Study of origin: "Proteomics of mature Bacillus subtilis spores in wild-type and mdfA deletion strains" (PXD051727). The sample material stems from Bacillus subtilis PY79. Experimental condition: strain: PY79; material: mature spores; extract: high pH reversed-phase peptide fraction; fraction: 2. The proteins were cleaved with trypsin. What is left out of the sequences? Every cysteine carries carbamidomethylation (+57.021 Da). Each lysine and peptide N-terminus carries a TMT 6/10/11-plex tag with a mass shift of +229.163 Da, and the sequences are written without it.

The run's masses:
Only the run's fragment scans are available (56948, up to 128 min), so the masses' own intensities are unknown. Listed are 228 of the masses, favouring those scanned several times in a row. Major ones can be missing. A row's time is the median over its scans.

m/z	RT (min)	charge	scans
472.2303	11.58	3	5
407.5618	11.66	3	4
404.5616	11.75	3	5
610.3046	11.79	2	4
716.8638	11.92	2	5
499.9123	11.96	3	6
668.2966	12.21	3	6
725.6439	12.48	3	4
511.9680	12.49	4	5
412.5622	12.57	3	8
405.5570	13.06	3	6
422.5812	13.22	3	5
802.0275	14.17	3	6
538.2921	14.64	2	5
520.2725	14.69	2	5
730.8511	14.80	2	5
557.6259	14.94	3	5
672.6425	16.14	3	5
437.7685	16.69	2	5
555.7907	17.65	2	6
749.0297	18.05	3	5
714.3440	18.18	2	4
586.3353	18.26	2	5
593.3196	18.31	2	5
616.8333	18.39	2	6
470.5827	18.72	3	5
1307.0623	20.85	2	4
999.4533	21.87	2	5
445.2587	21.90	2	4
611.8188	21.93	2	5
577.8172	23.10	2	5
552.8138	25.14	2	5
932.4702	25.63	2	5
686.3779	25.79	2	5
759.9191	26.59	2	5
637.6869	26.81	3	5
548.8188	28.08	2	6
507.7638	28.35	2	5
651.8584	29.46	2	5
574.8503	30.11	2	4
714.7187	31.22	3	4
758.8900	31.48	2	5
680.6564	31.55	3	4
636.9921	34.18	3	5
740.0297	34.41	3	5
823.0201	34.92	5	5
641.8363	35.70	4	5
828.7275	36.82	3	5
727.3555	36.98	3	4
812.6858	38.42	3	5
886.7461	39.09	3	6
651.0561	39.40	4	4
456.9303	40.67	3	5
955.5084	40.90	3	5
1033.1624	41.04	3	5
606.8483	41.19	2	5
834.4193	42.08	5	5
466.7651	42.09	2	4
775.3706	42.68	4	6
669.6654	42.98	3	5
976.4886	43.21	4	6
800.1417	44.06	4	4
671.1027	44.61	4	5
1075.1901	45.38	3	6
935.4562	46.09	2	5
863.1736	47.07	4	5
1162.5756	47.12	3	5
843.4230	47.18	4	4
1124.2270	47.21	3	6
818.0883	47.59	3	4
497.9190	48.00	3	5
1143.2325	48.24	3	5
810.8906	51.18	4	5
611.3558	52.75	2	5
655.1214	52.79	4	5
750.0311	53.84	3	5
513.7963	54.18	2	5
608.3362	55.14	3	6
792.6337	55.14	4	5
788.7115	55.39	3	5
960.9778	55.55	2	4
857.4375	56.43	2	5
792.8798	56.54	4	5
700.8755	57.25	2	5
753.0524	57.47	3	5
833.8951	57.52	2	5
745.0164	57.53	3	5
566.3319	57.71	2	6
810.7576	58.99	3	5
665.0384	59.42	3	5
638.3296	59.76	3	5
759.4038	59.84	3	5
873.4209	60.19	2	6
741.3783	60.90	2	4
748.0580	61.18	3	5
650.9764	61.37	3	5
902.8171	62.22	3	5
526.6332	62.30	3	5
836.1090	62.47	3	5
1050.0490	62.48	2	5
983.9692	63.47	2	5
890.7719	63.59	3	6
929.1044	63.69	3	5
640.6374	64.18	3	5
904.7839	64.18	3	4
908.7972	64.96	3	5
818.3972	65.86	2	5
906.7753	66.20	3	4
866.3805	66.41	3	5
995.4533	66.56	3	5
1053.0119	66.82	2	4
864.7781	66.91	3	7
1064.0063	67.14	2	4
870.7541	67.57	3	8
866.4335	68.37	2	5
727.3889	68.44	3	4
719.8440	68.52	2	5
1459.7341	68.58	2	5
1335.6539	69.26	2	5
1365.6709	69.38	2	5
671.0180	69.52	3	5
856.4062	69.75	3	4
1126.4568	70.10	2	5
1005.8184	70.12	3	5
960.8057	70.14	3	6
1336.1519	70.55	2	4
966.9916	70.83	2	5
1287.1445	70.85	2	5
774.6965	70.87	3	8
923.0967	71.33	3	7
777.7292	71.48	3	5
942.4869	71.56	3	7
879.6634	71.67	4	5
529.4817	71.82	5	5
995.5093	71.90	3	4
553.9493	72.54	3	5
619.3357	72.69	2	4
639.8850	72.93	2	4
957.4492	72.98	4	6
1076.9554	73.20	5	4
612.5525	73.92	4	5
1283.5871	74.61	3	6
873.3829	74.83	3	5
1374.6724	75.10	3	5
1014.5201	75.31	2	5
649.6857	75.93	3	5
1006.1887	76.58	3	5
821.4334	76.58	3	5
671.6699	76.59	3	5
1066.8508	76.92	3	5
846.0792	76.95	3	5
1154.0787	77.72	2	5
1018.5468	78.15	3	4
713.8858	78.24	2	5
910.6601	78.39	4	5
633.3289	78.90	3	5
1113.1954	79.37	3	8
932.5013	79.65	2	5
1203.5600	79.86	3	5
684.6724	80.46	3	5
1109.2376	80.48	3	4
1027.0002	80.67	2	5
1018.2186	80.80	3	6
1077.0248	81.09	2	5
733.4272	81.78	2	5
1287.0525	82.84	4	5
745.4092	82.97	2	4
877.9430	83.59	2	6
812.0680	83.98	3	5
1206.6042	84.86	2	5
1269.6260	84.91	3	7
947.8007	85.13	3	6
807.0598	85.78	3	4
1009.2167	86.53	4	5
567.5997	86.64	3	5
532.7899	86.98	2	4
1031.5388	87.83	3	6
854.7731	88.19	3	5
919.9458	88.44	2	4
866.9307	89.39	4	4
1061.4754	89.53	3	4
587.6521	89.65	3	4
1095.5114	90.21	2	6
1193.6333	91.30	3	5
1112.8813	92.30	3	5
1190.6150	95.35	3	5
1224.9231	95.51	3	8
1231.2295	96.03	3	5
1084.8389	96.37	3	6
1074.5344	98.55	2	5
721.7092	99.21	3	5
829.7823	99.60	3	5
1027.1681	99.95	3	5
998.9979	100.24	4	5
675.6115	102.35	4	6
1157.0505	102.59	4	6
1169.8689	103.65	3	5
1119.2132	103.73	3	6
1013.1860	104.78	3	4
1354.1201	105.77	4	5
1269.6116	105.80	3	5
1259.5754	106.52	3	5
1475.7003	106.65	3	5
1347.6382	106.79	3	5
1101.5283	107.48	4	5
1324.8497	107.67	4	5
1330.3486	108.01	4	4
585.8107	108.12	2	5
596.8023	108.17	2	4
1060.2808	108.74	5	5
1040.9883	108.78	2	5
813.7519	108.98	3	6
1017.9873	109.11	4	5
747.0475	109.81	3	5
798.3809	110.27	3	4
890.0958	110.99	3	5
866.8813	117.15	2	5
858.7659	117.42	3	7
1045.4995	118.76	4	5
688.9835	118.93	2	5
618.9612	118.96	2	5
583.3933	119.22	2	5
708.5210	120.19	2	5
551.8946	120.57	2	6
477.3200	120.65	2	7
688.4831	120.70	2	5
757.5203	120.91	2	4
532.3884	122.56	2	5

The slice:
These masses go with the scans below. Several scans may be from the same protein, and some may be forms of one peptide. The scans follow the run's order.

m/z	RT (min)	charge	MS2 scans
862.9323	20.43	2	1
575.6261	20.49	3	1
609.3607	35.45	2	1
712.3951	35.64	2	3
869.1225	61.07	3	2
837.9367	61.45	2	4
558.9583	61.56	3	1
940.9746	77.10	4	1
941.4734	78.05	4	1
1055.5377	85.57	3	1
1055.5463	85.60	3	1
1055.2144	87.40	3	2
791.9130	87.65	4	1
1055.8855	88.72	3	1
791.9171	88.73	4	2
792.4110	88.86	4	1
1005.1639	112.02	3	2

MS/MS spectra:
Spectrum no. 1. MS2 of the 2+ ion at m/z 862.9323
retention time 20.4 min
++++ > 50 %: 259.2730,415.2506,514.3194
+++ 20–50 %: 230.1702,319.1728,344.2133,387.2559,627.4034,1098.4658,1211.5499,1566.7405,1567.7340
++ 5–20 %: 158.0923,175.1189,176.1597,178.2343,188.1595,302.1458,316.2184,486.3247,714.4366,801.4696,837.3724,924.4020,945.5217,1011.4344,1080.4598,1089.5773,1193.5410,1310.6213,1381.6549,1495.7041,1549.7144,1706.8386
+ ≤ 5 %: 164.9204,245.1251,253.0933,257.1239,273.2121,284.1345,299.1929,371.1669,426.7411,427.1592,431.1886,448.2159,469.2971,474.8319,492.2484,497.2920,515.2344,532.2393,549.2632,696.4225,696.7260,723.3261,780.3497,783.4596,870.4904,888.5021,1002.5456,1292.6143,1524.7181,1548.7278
Assignments:
175.1189 → y1 +R
319.1728 → y3 +GS
448.2159 → y4 +E
549.2632 → y5 +T
723.3261 → y7 +SS
780.3497 → y8 +G
837.3724 → y9 +G
924.4020 → y10 +S
1011.4344 → y11 +S
1098.4658 → y12 +S
1211.5499 → y13 +I
1310.6213 → y14 +V
1381.6549 → y15 +A
344.2133 → b1 +N
415.2506 → b2 +A
514.3194 → b3 +V
627.4034 → b4 +I
714.4366 → b5 +S
801.4696 → b6 +S
888.5021 → b7 +S
945.5217 → b8 +G
1002.5456 → b9 +G
1089.5773 → b10 +S
158.0923 → y1-NH3
245.1251 → y2-NH3
302.1458 → y3-NH3
431.1886 → y4-NH3
532.2393 → y5-NH3
1080.4598 → y12-H2O
1193.5410 → y13-H2O
1292.6143 → y14-H2O
497.2920 → b3-NH3
696.4225 → b5-H2O
783.4596 → b6-H2O
870.4904 → b7-H2O
316.2184 → a1
387.2559 → a2
486.3247 → a3
230.1702 → intact tag
Likeliest peptide: NAVISSSGGSSTEGSR [99%]

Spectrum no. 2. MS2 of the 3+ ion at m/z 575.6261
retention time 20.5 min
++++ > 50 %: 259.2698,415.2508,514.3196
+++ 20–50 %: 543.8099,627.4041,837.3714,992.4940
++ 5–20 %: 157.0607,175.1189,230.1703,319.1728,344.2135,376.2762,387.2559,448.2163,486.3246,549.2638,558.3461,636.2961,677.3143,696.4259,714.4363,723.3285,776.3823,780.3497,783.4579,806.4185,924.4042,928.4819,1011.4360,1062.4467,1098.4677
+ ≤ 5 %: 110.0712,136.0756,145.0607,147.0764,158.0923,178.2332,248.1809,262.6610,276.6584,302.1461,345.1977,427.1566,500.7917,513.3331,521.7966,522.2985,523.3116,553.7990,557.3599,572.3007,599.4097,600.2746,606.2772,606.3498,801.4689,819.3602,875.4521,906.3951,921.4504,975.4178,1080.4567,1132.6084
Same neutral mass as scan 1, in a different charge state and at about the same time. Recurring here: that scan's y4, y5, y7, y8, y9, y10, y11 and y12.
Assignments:
175.1189 → y1 +R
319.1728 → y3 +GS
448.2163 → y4 +E
549.2638 → y5 +T
636.2961 → y6 +S
723.3285 → y7 +S
780.3497 → y8 +G
837.3714 → y9 +G
924.4042 → y10 +S
1011.4360 → y11 +S
1098.4677 → y12 +S
606.2772 → y13^2 +I
344.2135 → b1 +N
415.2508 → b2 +A
514.3196 → b3 +V
627.4041 → b4 +I
714.4363 → b5 +S
801.4689 → b6 +S
158.0923 → y1-NH3
302.1461 → y3-NH3
819.3602 → y9-H2O
906.3951 → y10-H2O
1080.4567 → y12-H2O
696.4259 → b5-H2O
783.4579 → b6-H2O
387.2559 → a2
486.3246 → a3
599.4097 → a4
145.0607 → internal SG
230.1703 → intact tag
Likeliest peptide: NAVISSSGGSSTEGSR [99%]
Probably mixed in: DTCAVVTR [z=2] - b4 677.3143, b5 776.3823, y7 806.4185, b6 875.4521

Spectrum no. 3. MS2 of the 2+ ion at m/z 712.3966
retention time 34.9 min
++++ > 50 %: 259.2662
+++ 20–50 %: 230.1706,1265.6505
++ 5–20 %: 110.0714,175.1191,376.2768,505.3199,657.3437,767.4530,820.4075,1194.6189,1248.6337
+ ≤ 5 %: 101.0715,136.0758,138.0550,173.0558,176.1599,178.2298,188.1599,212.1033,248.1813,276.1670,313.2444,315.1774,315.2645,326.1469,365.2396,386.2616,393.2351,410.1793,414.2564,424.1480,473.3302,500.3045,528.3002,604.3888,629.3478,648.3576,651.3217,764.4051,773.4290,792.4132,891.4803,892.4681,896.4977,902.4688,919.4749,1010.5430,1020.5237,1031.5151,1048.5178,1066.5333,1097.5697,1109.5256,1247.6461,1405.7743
Assignments:
376.2768 → y1 +K
505.3199 → y2 +E
604.3888 → y3 +V
767.4530 → y4 +Y
896.4977 → y5 +E
1010.5430 → y6 +N
1097.5697 → y7 +S
414.2564 → b2 +PS
528.3002 → b3 +N
657.3437 → b4 +E
820.4075 → b5 +Y
919.4749 → b6 +V
1048.5178 → b7 +E
386.2616 → a2
500.3045 → a3
629.3478 → a4
792.4132 → a5
891.4803 → a6
1020.5237 → a7
136.0758 → imm. Y
230.1706 → intact tag
Likeliest peptide: PSNEYVEK [99%]

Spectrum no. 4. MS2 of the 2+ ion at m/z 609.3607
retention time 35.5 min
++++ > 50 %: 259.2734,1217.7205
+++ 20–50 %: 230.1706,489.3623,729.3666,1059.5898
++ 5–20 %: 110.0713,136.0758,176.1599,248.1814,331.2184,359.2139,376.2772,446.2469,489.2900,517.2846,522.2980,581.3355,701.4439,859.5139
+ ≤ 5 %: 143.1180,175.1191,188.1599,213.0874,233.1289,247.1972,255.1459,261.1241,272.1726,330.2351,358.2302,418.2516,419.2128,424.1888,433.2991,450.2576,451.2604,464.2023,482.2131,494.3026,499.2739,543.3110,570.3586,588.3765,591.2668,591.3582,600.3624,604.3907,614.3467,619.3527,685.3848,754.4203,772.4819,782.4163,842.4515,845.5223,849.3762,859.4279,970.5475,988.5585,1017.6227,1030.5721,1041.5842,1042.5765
Assignments:
376.2772 → y1 +K
489.3623 → y2 +L
604.3907 → y3 +D
701.4439 → y4 +P
772.4819 → y5 +A
859.5139 → y6 +S
359.2139 → b1 +E
446.2469 → b2 +S
517.2846 → b3 +A
729.3666 → b5 +PD
842.4515 → b6 +L
499.2739 → b3-H2O
331.2184 → a1
418.2516 → a2
489.2900 → a3
600.3624 → parent-H2O^2
1217.7205 → parent
230.1706 → intact tag
Likeliest peptide: ESAPDLK [99%]

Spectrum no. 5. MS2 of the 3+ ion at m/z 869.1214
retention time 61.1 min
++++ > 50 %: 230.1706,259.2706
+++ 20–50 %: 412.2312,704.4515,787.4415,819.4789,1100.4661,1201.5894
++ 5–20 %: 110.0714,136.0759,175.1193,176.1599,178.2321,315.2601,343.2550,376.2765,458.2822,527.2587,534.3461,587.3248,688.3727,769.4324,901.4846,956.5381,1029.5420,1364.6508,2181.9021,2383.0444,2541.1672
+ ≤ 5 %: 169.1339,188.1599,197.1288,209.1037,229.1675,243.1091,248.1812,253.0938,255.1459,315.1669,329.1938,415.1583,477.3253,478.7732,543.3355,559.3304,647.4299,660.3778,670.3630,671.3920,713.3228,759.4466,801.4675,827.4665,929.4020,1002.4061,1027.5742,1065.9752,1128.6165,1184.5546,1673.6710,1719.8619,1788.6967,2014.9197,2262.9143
Assignments:
376.2765 → y1 +K
477.3253 → y2 +T
534.3461 → y3 +G
647.4299 → y4 +I
704.4515 → y5 +G
819.4789 → y6 +N(+0.98)
956.5381 → y7 +H
478.7732 → y7^2
1027.5742 → y8 +A
1128.6165 → y9 +T
343.2550 → b1 +I
458.2822 → b2 +D
587.3248 → b3 +E
688.3727 → b4 +T
787.4415 → b5 +V
901.4846 → b6 +N
1029.5420 → b7 +Q
1201.5894 → b9 +GD
1364.6508 → b10 +Y
801.4675 → y6-H2O
670.3630 → b4-H2O
769.4324 → b5-H2O
1184.5546 → b9-NH3
315.2601 → a1
559.3304 → a3
660.3778 → a4
759.4466 → a5
209.1037 → internal AH
243.1091 → internal NQ
253.0938 → internal HN(+0.98)
315.1669 → internal TVN
415.1583 → internal NQGD
110.0714 → imm. H
136.0759 → imm. Y
230.1706 → intact tag
Likeliest peptide: IDETVNQGDYLTAHN(+0.98)GIGTK [99%]

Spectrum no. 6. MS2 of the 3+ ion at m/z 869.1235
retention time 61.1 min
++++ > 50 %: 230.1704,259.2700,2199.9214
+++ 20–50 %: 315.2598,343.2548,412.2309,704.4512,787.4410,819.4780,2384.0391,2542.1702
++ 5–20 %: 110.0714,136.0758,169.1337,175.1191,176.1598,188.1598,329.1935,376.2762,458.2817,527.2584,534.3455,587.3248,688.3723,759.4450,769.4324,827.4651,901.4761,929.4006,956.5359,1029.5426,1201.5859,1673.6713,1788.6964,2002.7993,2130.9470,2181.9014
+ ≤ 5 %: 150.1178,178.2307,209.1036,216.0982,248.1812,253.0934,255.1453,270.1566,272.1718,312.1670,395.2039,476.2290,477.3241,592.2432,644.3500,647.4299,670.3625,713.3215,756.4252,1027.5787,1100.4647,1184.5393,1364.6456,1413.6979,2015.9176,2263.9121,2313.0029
Same precursor as scan 5 and at about the same time. Shared peaks include that scan's y1, y2, y3, y4, y5, y6, y7 and y8.
Assignments:
376.2762 → y1 +K
477.3241 → y2 +T
534.3455 → y3 +G
647.4299 → y4 +I
704.4512 → y5 +G
819.4780 → y6 +N(+0.98)
956.5359 → y7 +H
1027.5787 → y8 +A
343.2548 → b1 +I
458.2817 → b2 +D
587.3248 → b3 +E
688.3723 → b4 +T
787.4410 → b5 +V
901.4761 → b6 +N
1029.5426 → b7 +Q
1201.5859 → b9 +GD
1364.6456 → b10 +Y
670.3625 → b4-H2O
769.4324 → b5-H2O
315.2598 → a1
759.4450 → a5
110.0714 → imm. H
136.0758 → imm. Y
230.1704 → intact tag
Likeliest peptide: IDETVNQGDYLTAHN(+0.98)GIGTK [99%]

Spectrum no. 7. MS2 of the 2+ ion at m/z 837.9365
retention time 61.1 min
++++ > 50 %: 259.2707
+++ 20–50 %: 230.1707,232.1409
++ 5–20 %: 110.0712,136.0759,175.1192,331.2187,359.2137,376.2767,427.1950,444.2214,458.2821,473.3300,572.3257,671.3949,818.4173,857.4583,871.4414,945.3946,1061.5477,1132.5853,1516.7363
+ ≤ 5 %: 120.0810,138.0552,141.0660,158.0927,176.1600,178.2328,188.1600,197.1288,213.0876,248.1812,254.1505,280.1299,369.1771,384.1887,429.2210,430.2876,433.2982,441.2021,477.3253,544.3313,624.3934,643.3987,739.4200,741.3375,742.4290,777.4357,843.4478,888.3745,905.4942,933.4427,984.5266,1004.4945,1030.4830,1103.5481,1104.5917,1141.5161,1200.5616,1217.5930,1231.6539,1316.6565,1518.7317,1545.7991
Assignments:
175.1192 → y1 +R
232.1409 → y2 +G
444.2214 → y4 +PD
818.4173 → y8
933.4427 → y9 +D
1103.5481 → y11 +VA
1217.5930 → y12 +N
1316.6565 → y13 +V
359.2137 → b1 +E
458.2821 → b2 +V
572.3257 → b3 +N
671.3949 → b4 +V
742.4290 → b5 +A
857.4583 → b6 +D
1061.5477 → b8 +FG
1132.5853 → b9 +A
1231.6539 → b10 +V
158.0927 → y1-NH3
427.1950 → y4-NH3
1200.5616 → y12-NH3
331.2187 → a1
430.2876 → a2
544.3313 → a3
643.3987 → a4
1104.5917 → a9
197.1288 → internal VP
213.0876 → internal PD
369.1771 → internal VPDG
120.0810 → imm. F
230.1707 → intact tag
Likeliest peptide: EVNVADFGAVPDGR [99%]

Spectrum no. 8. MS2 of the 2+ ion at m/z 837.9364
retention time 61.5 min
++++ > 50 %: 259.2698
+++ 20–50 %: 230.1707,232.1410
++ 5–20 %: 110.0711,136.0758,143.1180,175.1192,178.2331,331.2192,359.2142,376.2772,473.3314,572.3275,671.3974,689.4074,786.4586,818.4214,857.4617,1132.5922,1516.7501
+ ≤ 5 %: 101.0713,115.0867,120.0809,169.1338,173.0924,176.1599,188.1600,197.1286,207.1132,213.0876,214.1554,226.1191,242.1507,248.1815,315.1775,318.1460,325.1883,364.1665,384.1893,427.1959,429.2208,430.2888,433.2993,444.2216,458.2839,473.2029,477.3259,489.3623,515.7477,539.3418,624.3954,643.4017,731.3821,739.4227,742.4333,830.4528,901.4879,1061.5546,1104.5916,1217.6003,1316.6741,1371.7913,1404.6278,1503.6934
The same precursor as scan 7 and at about the same time. Shared peaks include that scan's b8, b9, y1, y2, y4, y8, y12 and y13.
Assignments:
175.1192 → y1 +R
232.1410 → y2 +G
444.2216 → y4 +PD
818.4214 → y8
1217.6003 → y12
1316.6741 → y13 +V
359.2142 → b1 +E
458.2839 → b2 +V
572.3275 → b3 +N
671.3974 → b4 +V
742.4333 → b5 +A
857.4617 → b6 +D
1061.5546 → b8 +FG
1132.5922 → b9 +A
427.1959 → y4-NH3
331.2192 → a1
430.2888 → a2
643.4017 → a4
1104.5916 → a9
325.1883 → internal GAVP
120.0809 → imm. F
230.1707 → intact tag
Likeliest peptide: EVNVADFGAVPDGR [99%]

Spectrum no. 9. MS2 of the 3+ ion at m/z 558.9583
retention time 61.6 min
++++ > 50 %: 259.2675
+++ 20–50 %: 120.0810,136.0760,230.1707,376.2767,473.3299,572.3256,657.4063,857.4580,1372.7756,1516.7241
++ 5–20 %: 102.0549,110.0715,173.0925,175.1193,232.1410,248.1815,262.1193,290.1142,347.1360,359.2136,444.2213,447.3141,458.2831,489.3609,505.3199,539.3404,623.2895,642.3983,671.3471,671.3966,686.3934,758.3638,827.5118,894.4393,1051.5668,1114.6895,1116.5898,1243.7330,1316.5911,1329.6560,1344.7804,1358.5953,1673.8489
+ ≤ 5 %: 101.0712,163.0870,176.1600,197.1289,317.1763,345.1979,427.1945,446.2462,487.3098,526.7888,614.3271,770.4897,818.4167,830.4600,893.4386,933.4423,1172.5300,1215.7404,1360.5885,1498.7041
Same neutral mass as scan 8, in a different charge state and at about the same time. Recurring here: that scan's b2, b3, b4, b6, y1, y2, y4 and y8.
Assignments:
175.1193 → y1 +R
232.1410 → y2 +G
444.2213 → y4 +PD
614.3271 → y6 +AV
671.3471 → y7 +G
818.4167 → y8 +F
933.4423 → y9 +D
359.2136 → b1 +E
458.2831 → b2 +V
572.3256 → b3 +N
671.3966 → b4 +V
857.4580 → b6 +AD
427.1945 → y4-NH3
102.0549 → imm. E
120.0810 → imm. F
230.1707 → intact tag
Likeliest peptide: EVNVADFGAVPDGR [99%]

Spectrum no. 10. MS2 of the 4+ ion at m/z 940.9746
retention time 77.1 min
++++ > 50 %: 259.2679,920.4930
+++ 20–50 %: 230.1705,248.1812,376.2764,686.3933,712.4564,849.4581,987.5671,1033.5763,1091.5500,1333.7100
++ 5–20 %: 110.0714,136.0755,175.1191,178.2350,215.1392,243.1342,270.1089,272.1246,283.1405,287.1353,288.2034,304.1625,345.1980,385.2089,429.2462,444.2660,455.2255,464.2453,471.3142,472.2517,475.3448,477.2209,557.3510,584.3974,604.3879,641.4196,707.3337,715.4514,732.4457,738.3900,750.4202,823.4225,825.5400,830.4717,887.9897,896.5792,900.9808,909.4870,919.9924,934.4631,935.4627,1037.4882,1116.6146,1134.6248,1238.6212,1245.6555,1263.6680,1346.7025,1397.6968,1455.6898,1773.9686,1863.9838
Assignments:
376.2764 → y1 +K
475.3448 → y2 +V
604.3879 → y3 +E
732.4457 → y4 +Q
987.5671 → y7 +PSA
471.3142 → b3 +GAL
584.3974 → b4 +I
641.4196 → b5 +G
712.4564 → b6 +A
825.5400 → b7 +L
896.5792 → b8 +A
287.1353 → internal SAQ
136.0755 → imm. Y
230.1705 → intact tag
Likeliest peptide: GALIGALAGNNEYINAEGTNEQTQDPSAQEVK [90%]

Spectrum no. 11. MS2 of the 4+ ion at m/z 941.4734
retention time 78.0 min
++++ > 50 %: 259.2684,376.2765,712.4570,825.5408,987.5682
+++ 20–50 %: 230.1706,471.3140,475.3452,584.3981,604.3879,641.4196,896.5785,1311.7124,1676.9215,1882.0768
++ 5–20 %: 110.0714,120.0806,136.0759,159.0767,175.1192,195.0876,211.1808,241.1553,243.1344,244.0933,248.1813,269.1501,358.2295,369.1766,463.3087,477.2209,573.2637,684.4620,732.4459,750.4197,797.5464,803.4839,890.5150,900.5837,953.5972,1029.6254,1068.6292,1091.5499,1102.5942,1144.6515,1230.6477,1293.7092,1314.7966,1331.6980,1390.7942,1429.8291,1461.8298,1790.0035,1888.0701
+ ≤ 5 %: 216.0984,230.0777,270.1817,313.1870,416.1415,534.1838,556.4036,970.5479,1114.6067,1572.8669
Assignments:
376.2765 → y1 +K
475.3452 → y2 +V
604.3879 → y3 +E
732.4459 → y4 +Q
803.4839 → y5 +A
890.5150 → y6 +S
987.5682 → y7 +P
1102.5942 → y8 +D
1230.6477 → y9 +Q
1331.6980 → y10 +T
358.2295 → b2 +GA
471.3140 → b3 +L
584.3981 → b4 +I
641.4196 → b5 +G
712.4570 → b6 +A
825.5408 → b7 +L
896.5785 → b8 +A
953.5972 → b9 +G
1068.6292 → b10 +N(+0.98)
1311.7124 → b12 +NE
970.5479 → y7-NH3
1293.7092 → b12-H2O
556.4036 → a4
684.4620 → a6
797.5464 → a7
159.0767 → internal GT
216.0984 → internal TN
230.0777 → internal N(+0.98)N
244.0933 → internal NE
313.1870 → internal GALA
416.1415 → internal GN(+0.98)NE
136.0759 → imm. Y
230.1706 → intact tag
Likeliest peptide: GALIGALAGN(+0.98)NEYIN(+0.98)AEGTNEQTQDPSAQEVK [40%]; alternatively GALIGALAGN(+0.98)NEYINAEGTN(+0.98)EQTQDPSAQEVK [35%]; alternatively GALIGALAGN(+0.98)NEYINAEGTNEQTQDPSAQEVK isolated at M+1 [10%]; alternatively GALIGALAGN(+0.98)NEYINAEGTNEQ(+0.98)TQDPSAQEVK [5%]

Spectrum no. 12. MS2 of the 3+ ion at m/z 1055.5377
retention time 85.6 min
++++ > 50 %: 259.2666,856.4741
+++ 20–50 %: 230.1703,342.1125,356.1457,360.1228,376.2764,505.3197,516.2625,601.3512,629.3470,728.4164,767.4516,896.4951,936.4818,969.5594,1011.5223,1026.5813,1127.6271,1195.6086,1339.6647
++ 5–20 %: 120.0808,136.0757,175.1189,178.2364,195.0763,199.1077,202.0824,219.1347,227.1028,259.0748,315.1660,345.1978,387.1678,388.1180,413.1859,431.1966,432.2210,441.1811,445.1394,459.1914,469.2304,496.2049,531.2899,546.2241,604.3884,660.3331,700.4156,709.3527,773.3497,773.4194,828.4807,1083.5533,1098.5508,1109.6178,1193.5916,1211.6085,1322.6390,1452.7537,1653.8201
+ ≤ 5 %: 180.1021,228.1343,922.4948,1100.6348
Relative to scan 3, the neutral mass is about 1740.81 Da heavier. Shared peaks include scan 3's y1, y2, y3, y4 and y5.
Assignments:
376.2764 → y1 +K
505.3197 → y2 +E
604.3884 → y3 +V
767.4516 → y4 +Y
896.4951 → y5 +E
1011.5223 → y6 +N(+0.98)
1098.5508 → y7 +S
1195.6086 → y8 +P
345.1978 → b1 +D
516.2625 → b3 +GN
629.3470 → b4 +I
728.4164 → b5 +V
856.4741 → b6 +Q
969.5594 → b7 +I
1026.5813 → b8 +G
1127.6271 → b9 +T
1109.6178 → b9-H2O
601.3512 → a4
700.4156 → a5
828.4807 → a6
199.1077 → internal TP
227.1028 → internal PE
228.1343 → internal NI
356.1457 → internal PEE
469.2304 → internal PEEI
136.0757 → imm. Y
230.1703 → intact tag
Likeliest peptide: DGNIVQIGTPEEILM(+15.99)NPSN(+0.98)EYVEK [90%]; alternatively DGNIVQIGTPEEILMNP(+15.99)SN(+0.98)EYVEK [5%]
These differ only in where the modification sits.

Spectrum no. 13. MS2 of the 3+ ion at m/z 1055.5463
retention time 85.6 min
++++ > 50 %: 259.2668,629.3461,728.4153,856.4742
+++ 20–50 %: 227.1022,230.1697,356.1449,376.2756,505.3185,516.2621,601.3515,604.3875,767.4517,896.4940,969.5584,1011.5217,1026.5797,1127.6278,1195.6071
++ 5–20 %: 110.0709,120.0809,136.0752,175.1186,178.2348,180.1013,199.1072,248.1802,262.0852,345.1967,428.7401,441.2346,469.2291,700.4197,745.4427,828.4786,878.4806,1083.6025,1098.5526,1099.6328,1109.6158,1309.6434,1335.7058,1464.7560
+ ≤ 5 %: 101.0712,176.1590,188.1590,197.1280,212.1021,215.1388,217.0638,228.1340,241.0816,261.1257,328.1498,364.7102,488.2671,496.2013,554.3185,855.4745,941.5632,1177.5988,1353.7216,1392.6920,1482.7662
The same precursor as scan 12 and at about the same time. Recurring here: that scan's y1, y2, y3, y4, y5, y6, y7 and y8.
Assignments:
376.2756 → y1 +K
505.3185 → y2 +E
604.3875 → y3 +V
767.4517 → y4 +Y
896.4940 → y5 +E
1011.5217 → y6 +N(+0.98)
1098.5526 → y7 +S
1195.6071 → y8 +P
1309.6434 → y9 +N
345.1967 → b1 +D
516.2621 → b3 +GN
629.3461 → b4 +I
728.4153 → b5 +V
856.4742 → b6 +Q
969.5584 → b7 +I
1026.5797 → b8 +G
1127.6278 → b9 +T
1353.7216 → b11 +PE
1482.7662 → b12 +E
878.4806 → y5-H2O
1177.5988 → y8-H2O
1392.6920 → y10-CH4SO
1109.6158 → b9-H2O
1335.7058 → b11-H2O
1464.7560 → b12-H2O
488.2671 → a3
601.3515 → a4
700.4197 → a5
828.4786 → a6
941.5632 → a7
1099.6328 → a9
199.1072 → internal TP
212.1021 → internal NP
227.1022 → internal PE
228.1340 → internal NI
261.1257 → internal LM(+15.99)
262.0852 → internal M(+15.99)N
328.1498 → internal TPE
356.1449 → internal PEE
469.2291 → internal PEEI
101.0712 → imm. Q
136.0752 → imm. Y
230.1697 → intact tag
Likeliest peptide: DGNIVQIGTPEEILM(+15.99)NPSN(+0.98)EYVEK [99%]

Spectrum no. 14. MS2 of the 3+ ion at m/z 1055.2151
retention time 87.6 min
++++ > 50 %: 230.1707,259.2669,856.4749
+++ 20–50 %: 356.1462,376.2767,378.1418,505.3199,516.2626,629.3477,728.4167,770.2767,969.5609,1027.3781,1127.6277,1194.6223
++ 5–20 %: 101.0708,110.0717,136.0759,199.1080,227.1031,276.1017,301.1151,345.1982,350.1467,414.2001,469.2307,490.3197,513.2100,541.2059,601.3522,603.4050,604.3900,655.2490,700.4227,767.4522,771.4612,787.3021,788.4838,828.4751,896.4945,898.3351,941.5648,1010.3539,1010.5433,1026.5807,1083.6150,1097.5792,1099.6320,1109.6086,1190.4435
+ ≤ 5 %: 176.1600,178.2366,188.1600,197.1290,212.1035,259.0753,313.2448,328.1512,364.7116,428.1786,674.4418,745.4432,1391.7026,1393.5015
Compared with scan 12, this peptide measures about 0.97 Da lighter. Shared peaks include scan 12's b7, b8, b9, y1, y2, y3, y4 and y5. Moved by the same mass: scan 12's y6 to 1010.5433, y7 to 1097.5792, y8 to 1194.6223.
Assignments:
376.2767 → y1 +K
505.3199 → y2 +E
604.3900 → y3 +V
767.4522 → y4 +Y
896.4945 → y5 +E
1010.5433 → y6 +N
1097.5792 → y7 +S
1194.6223 → y8 +P
345.1982 → b1 +D
516.2626 → b3 +GN
629.3477 → b4 +I
728.4167 → b5 +V
856.4749 → b6 +Q
969.5609 → b7 +I
1026.5807 → b8 +G
1127.6277 → b9 +T
1391.7026 → y10-CH4SO
1109.6086 → b9-H2O
601.3522 → a4
700.4227 → a5
828.4751 → a6
941.5648 → a7
1099.6320 → a9
199.1080 → internal TP
212.1035 → internal NP
227.1031 → internal PE
328.1512 → internal TPE
356.1462 → internal PEE
428.1786 → internal PSNE
469.2307 → internal PEEI
101.0708 → imm. Q
136.0759 → imm. Y
230.1707 → intact tag
Likeliest peptide: DGNIVQIGTPEEILM(+15.99)NPSNEYVEK [99%]

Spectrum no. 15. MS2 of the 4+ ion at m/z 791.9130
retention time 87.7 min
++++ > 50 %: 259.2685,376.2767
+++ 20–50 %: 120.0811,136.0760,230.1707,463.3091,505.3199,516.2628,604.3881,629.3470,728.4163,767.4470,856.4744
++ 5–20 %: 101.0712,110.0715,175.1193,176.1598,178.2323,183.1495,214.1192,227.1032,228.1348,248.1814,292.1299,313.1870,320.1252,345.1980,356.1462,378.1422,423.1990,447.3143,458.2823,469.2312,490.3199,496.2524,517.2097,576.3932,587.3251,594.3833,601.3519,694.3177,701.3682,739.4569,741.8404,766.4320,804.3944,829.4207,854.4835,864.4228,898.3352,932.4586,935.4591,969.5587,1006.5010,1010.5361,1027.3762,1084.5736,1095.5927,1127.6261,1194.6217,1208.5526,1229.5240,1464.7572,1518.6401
Assignments:
376.2767 → y1 +K
505.3199 → y2 +E
604.3881 → y3 +V
767.4470 → y4 +Y
1010.5361 → y6 +NE
1194.6217 → y8 +PS
345.1980 → b1 +D
516.2628 → b3 +GN
629.3470 → b4 +I
728.4163 → b5 +V
856.4744 → b6 +Q
969.5587 → b7 +I
1127.6261 → b9 +GT
1464.7572 → b12-H2O
601.3519 → a4
356.1462 → internal PEE
469.2312 → internal PEEI
101.0712 → imm. Q
136.0760 → imm. Y
230.1707 → intact tag
Likeliest peptide: DGNIVQIGTPEEILM(+15.99)NPSNEYVEK isolated at M+1 [95%]

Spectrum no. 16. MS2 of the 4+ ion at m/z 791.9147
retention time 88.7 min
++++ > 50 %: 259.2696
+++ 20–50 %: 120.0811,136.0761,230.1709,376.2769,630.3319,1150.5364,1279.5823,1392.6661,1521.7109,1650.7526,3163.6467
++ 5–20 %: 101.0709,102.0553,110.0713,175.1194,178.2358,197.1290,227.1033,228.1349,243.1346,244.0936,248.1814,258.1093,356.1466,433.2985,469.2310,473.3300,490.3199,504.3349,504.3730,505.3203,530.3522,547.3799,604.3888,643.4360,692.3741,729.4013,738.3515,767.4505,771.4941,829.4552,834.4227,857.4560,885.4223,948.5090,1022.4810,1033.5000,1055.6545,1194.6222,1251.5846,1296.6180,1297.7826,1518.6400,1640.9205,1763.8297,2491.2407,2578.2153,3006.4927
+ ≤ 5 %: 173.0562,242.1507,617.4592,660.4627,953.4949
Against scan 3, this peptide measures about 1740.85 Da heavier. The peaks in common include scan 3's y1, y2, y3 and y4.
Assignments:
376.2769 → y1 +K
505.3203 → y2 +E
604.3888 → y3 +V
767.4505 → y4 +Y
1194.6222 → y8
630.3319 → b4
729.4013 → b5 +V
857.4560 → b6 +Q
101.0709 → imm. Q
102.0553 → imm. E
136.0761 → imm. Y
230.1709 → intact tag
Likeliest peptide: DGDIVQIGTPEEILM(+15.99)NPSNEYVEK [90%]

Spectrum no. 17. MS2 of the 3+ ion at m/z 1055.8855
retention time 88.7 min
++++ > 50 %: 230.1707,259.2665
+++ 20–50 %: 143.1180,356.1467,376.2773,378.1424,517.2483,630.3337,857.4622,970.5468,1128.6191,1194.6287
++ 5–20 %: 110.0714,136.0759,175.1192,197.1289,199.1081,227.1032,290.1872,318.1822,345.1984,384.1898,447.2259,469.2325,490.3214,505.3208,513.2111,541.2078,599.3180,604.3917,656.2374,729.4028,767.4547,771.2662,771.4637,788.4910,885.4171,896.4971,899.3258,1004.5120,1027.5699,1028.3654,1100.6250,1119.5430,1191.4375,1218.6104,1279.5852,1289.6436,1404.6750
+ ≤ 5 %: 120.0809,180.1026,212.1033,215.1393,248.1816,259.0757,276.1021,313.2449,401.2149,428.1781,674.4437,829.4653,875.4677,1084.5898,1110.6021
Assignments:
376.2773 → y1 +K
505.3208 → y2 +E
604.3917 → y3 +V
767.4547 → y4 +Y
896.4971 → y5 +E
1194.6287 → y8 +PSN
1218.6104 → y19^2
345.1984 → b1 +D
517.2483 → b3 +GD
630.3337 → b4 +I
729.4028 → b5 +V
857.4622 → b6 +Q
970.5468 → b7 +I
1027.5699 → b8 +G
1128.6191 → b9 +T
1110.6021 → b9-H2O
829.4653 → a6
1100.6250 → a9
356.1467 → internal PEE
428.1781 → internal PSNE
469.2325 → internal PEEI
136.0759 → imm. Y
230.1707 → intact tag
Likeliest peptide: DGDIVQIGTPEEILM(+15.99)NPSNEYVEK isolated at M+1 [85%]

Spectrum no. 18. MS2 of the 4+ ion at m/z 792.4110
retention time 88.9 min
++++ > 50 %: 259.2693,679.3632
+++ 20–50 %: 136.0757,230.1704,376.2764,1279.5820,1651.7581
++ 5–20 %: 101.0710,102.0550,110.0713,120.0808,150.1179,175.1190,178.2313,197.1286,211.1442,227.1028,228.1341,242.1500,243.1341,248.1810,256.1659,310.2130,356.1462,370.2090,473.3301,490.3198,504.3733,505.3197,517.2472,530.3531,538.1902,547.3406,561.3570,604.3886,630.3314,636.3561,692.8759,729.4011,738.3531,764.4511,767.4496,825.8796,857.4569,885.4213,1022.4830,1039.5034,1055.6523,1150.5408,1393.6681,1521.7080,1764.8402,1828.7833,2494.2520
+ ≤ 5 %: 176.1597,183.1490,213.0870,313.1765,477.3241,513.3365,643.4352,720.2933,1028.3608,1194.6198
Assignments:
376.2764 → y1 +K
505.3197 → y2 +E
604.3886 → y3 +V
767.4496 → y4 +Y
1194.6198 → y8
517.2472 → b3 +DGD
630.3314 → b4 +I
729.4011 → b5 +V
857.4569 → b6 +Q
356.1462 → internal PEE
101.0710 → imm. Q
102.0550 → imm. E
136.0757 → imm. Y
230.1704 → intact tag
Likeliest peptide: DGDIVQIGTPEEILM(+15.99)NPSNEYVEK isolated at M+2 [85%]

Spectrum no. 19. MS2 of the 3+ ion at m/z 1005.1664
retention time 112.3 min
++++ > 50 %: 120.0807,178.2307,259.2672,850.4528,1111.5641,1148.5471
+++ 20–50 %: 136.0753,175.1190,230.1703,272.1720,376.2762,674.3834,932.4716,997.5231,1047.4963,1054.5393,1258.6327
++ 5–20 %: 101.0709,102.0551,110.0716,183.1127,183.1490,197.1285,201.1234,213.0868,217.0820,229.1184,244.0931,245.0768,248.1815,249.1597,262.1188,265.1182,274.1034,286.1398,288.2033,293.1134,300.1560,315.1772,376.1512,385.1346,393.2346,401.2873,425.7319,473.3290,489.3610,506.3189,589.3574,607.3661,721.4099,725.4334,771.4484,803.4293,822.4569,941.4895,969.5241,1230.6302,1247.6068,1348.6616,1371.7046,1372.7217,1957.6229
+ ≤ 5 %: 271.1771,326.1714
Assignments:
175.1190 → y1 +R
288.2033 → y2 +I
401.2873 → y3 +L
674.3834 → y6 +SGE
803.4293 → y7 +E
932.4716 → y8 +E
1047.4963 → y9 +D
1148.5471 → y10 +T
1247.6068 → y11 +V
1348.6616 → y12 +T
393.2346 → b1 +Y
506.3189 → b2 +L
607.3661 → b3 +T
721.4099 → b4 +N
850.4528 → b5 +E
997.5231 → b6 +F
1054.5393 → b7 +G
1111.5641 → b8 +G
1258.6327 → b9 +F
1371.7046 → b10 +I
271.1771 → y2-NH3
589.3574 → b3-H2O
822.4569 → a5
969.5241 → a6
1230.6302 → a9
183.1127 → internal TV-H2O
201.1234 → internal TV
217.0820 → internal TD
244.0931 → internal NE
245.0768 → internal DE
262.1188 → internal FGG
265.1182 → internal YE-CO
274.1034 → internal ESG
293.1134 → internal YE
300.1560 → internal GEL
102.0551 → imm. E
120.0807 → imm. F
136.0753 → imm. Y
230.1703 → intact tag
Likeliest peptide: YLTNEFGGFIYETVTDEESGELIR isolated at M+2 [99%]

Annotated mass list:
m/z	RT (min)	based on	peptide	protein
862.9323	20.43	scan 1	NAVISSSGGSSTEGSR	yobO
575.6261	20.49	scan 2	NAVISSSGGSSTEGSR	yobO
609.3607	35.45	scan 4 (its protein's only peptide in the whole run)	ESAPDLK	trhP2 (rests on one peptide)
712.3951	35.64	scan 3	PSNEYVEK	opuAA
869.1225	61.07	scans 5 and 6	IDETVNQGDYLTAHN(+0.98)GIGTK	yobO
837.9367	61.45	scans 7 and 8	EVNVADFGAVPDGR	yobO
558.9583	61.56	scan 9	EVNVADFGAVPDGR	yobO
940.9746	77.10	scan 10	GALIGALAGNNEYINAEGTNEQTQDPSAQEVK	opuAA
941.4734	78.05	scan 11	GALIGALAGN(+0.98)NEYIN(+0.98)AEGTNEQTQDPSAQEVK (modification uncertain)	opuAA
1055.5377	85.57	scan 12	DGNIVQIGTPEEILM(+15.99)NPSN(+0.98)EYVEK (site uncertain)	opuAA
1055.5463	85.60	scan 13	DGNIVQIGTPEEILM(+15.99)NPSN(+0.98)EYVEK	opuAA
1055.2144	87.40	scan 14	DGNIVQIGTPEEILM(+15.99)NPSNEYVEK	opuAA
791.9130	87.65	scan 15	DGNIVQIGTPEEILM(+15.99)NPSNEYVEK isolated at M+1	opuAA
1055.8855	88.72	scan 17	DGDIVQIGTPEEILM(+15.99)NPSNEYVEK isolated at M+1	opuAA (or a close relative)
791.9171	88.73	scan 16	DGDIVQIGTPEEILM(+15.99)NPSNEYVEK	opuAA (or a close relative)
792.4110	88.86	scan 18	DGDIVQIGTPEEILM(+15.99)NPSNEYVEK isolated at M+2	opuAA (or a close relative)
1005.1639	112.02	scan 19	YLTNEFGGFIYETVTDEESGELIR isolated at M+2	yobO

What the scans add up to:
- Scans 1, 2, 5, 6, 7, 8, 9 and 19: 4 peptides of Putative phage-related protein YobO (yobO, O34433). These scans cover residues 81-94, 560-575, 697-720 and 758-777 of its 806 residues.
- Scans 3, 10, 11, 12, 13, 14, 15, 16, 17 and 18: 4 peptides of Glycine betaine transport ATP-binding protein OpuAA (opuAA, P46920). These scans cover residues 245-268 and 387-418 of its 418 residues. 1 of the peptides could also come from a close relative.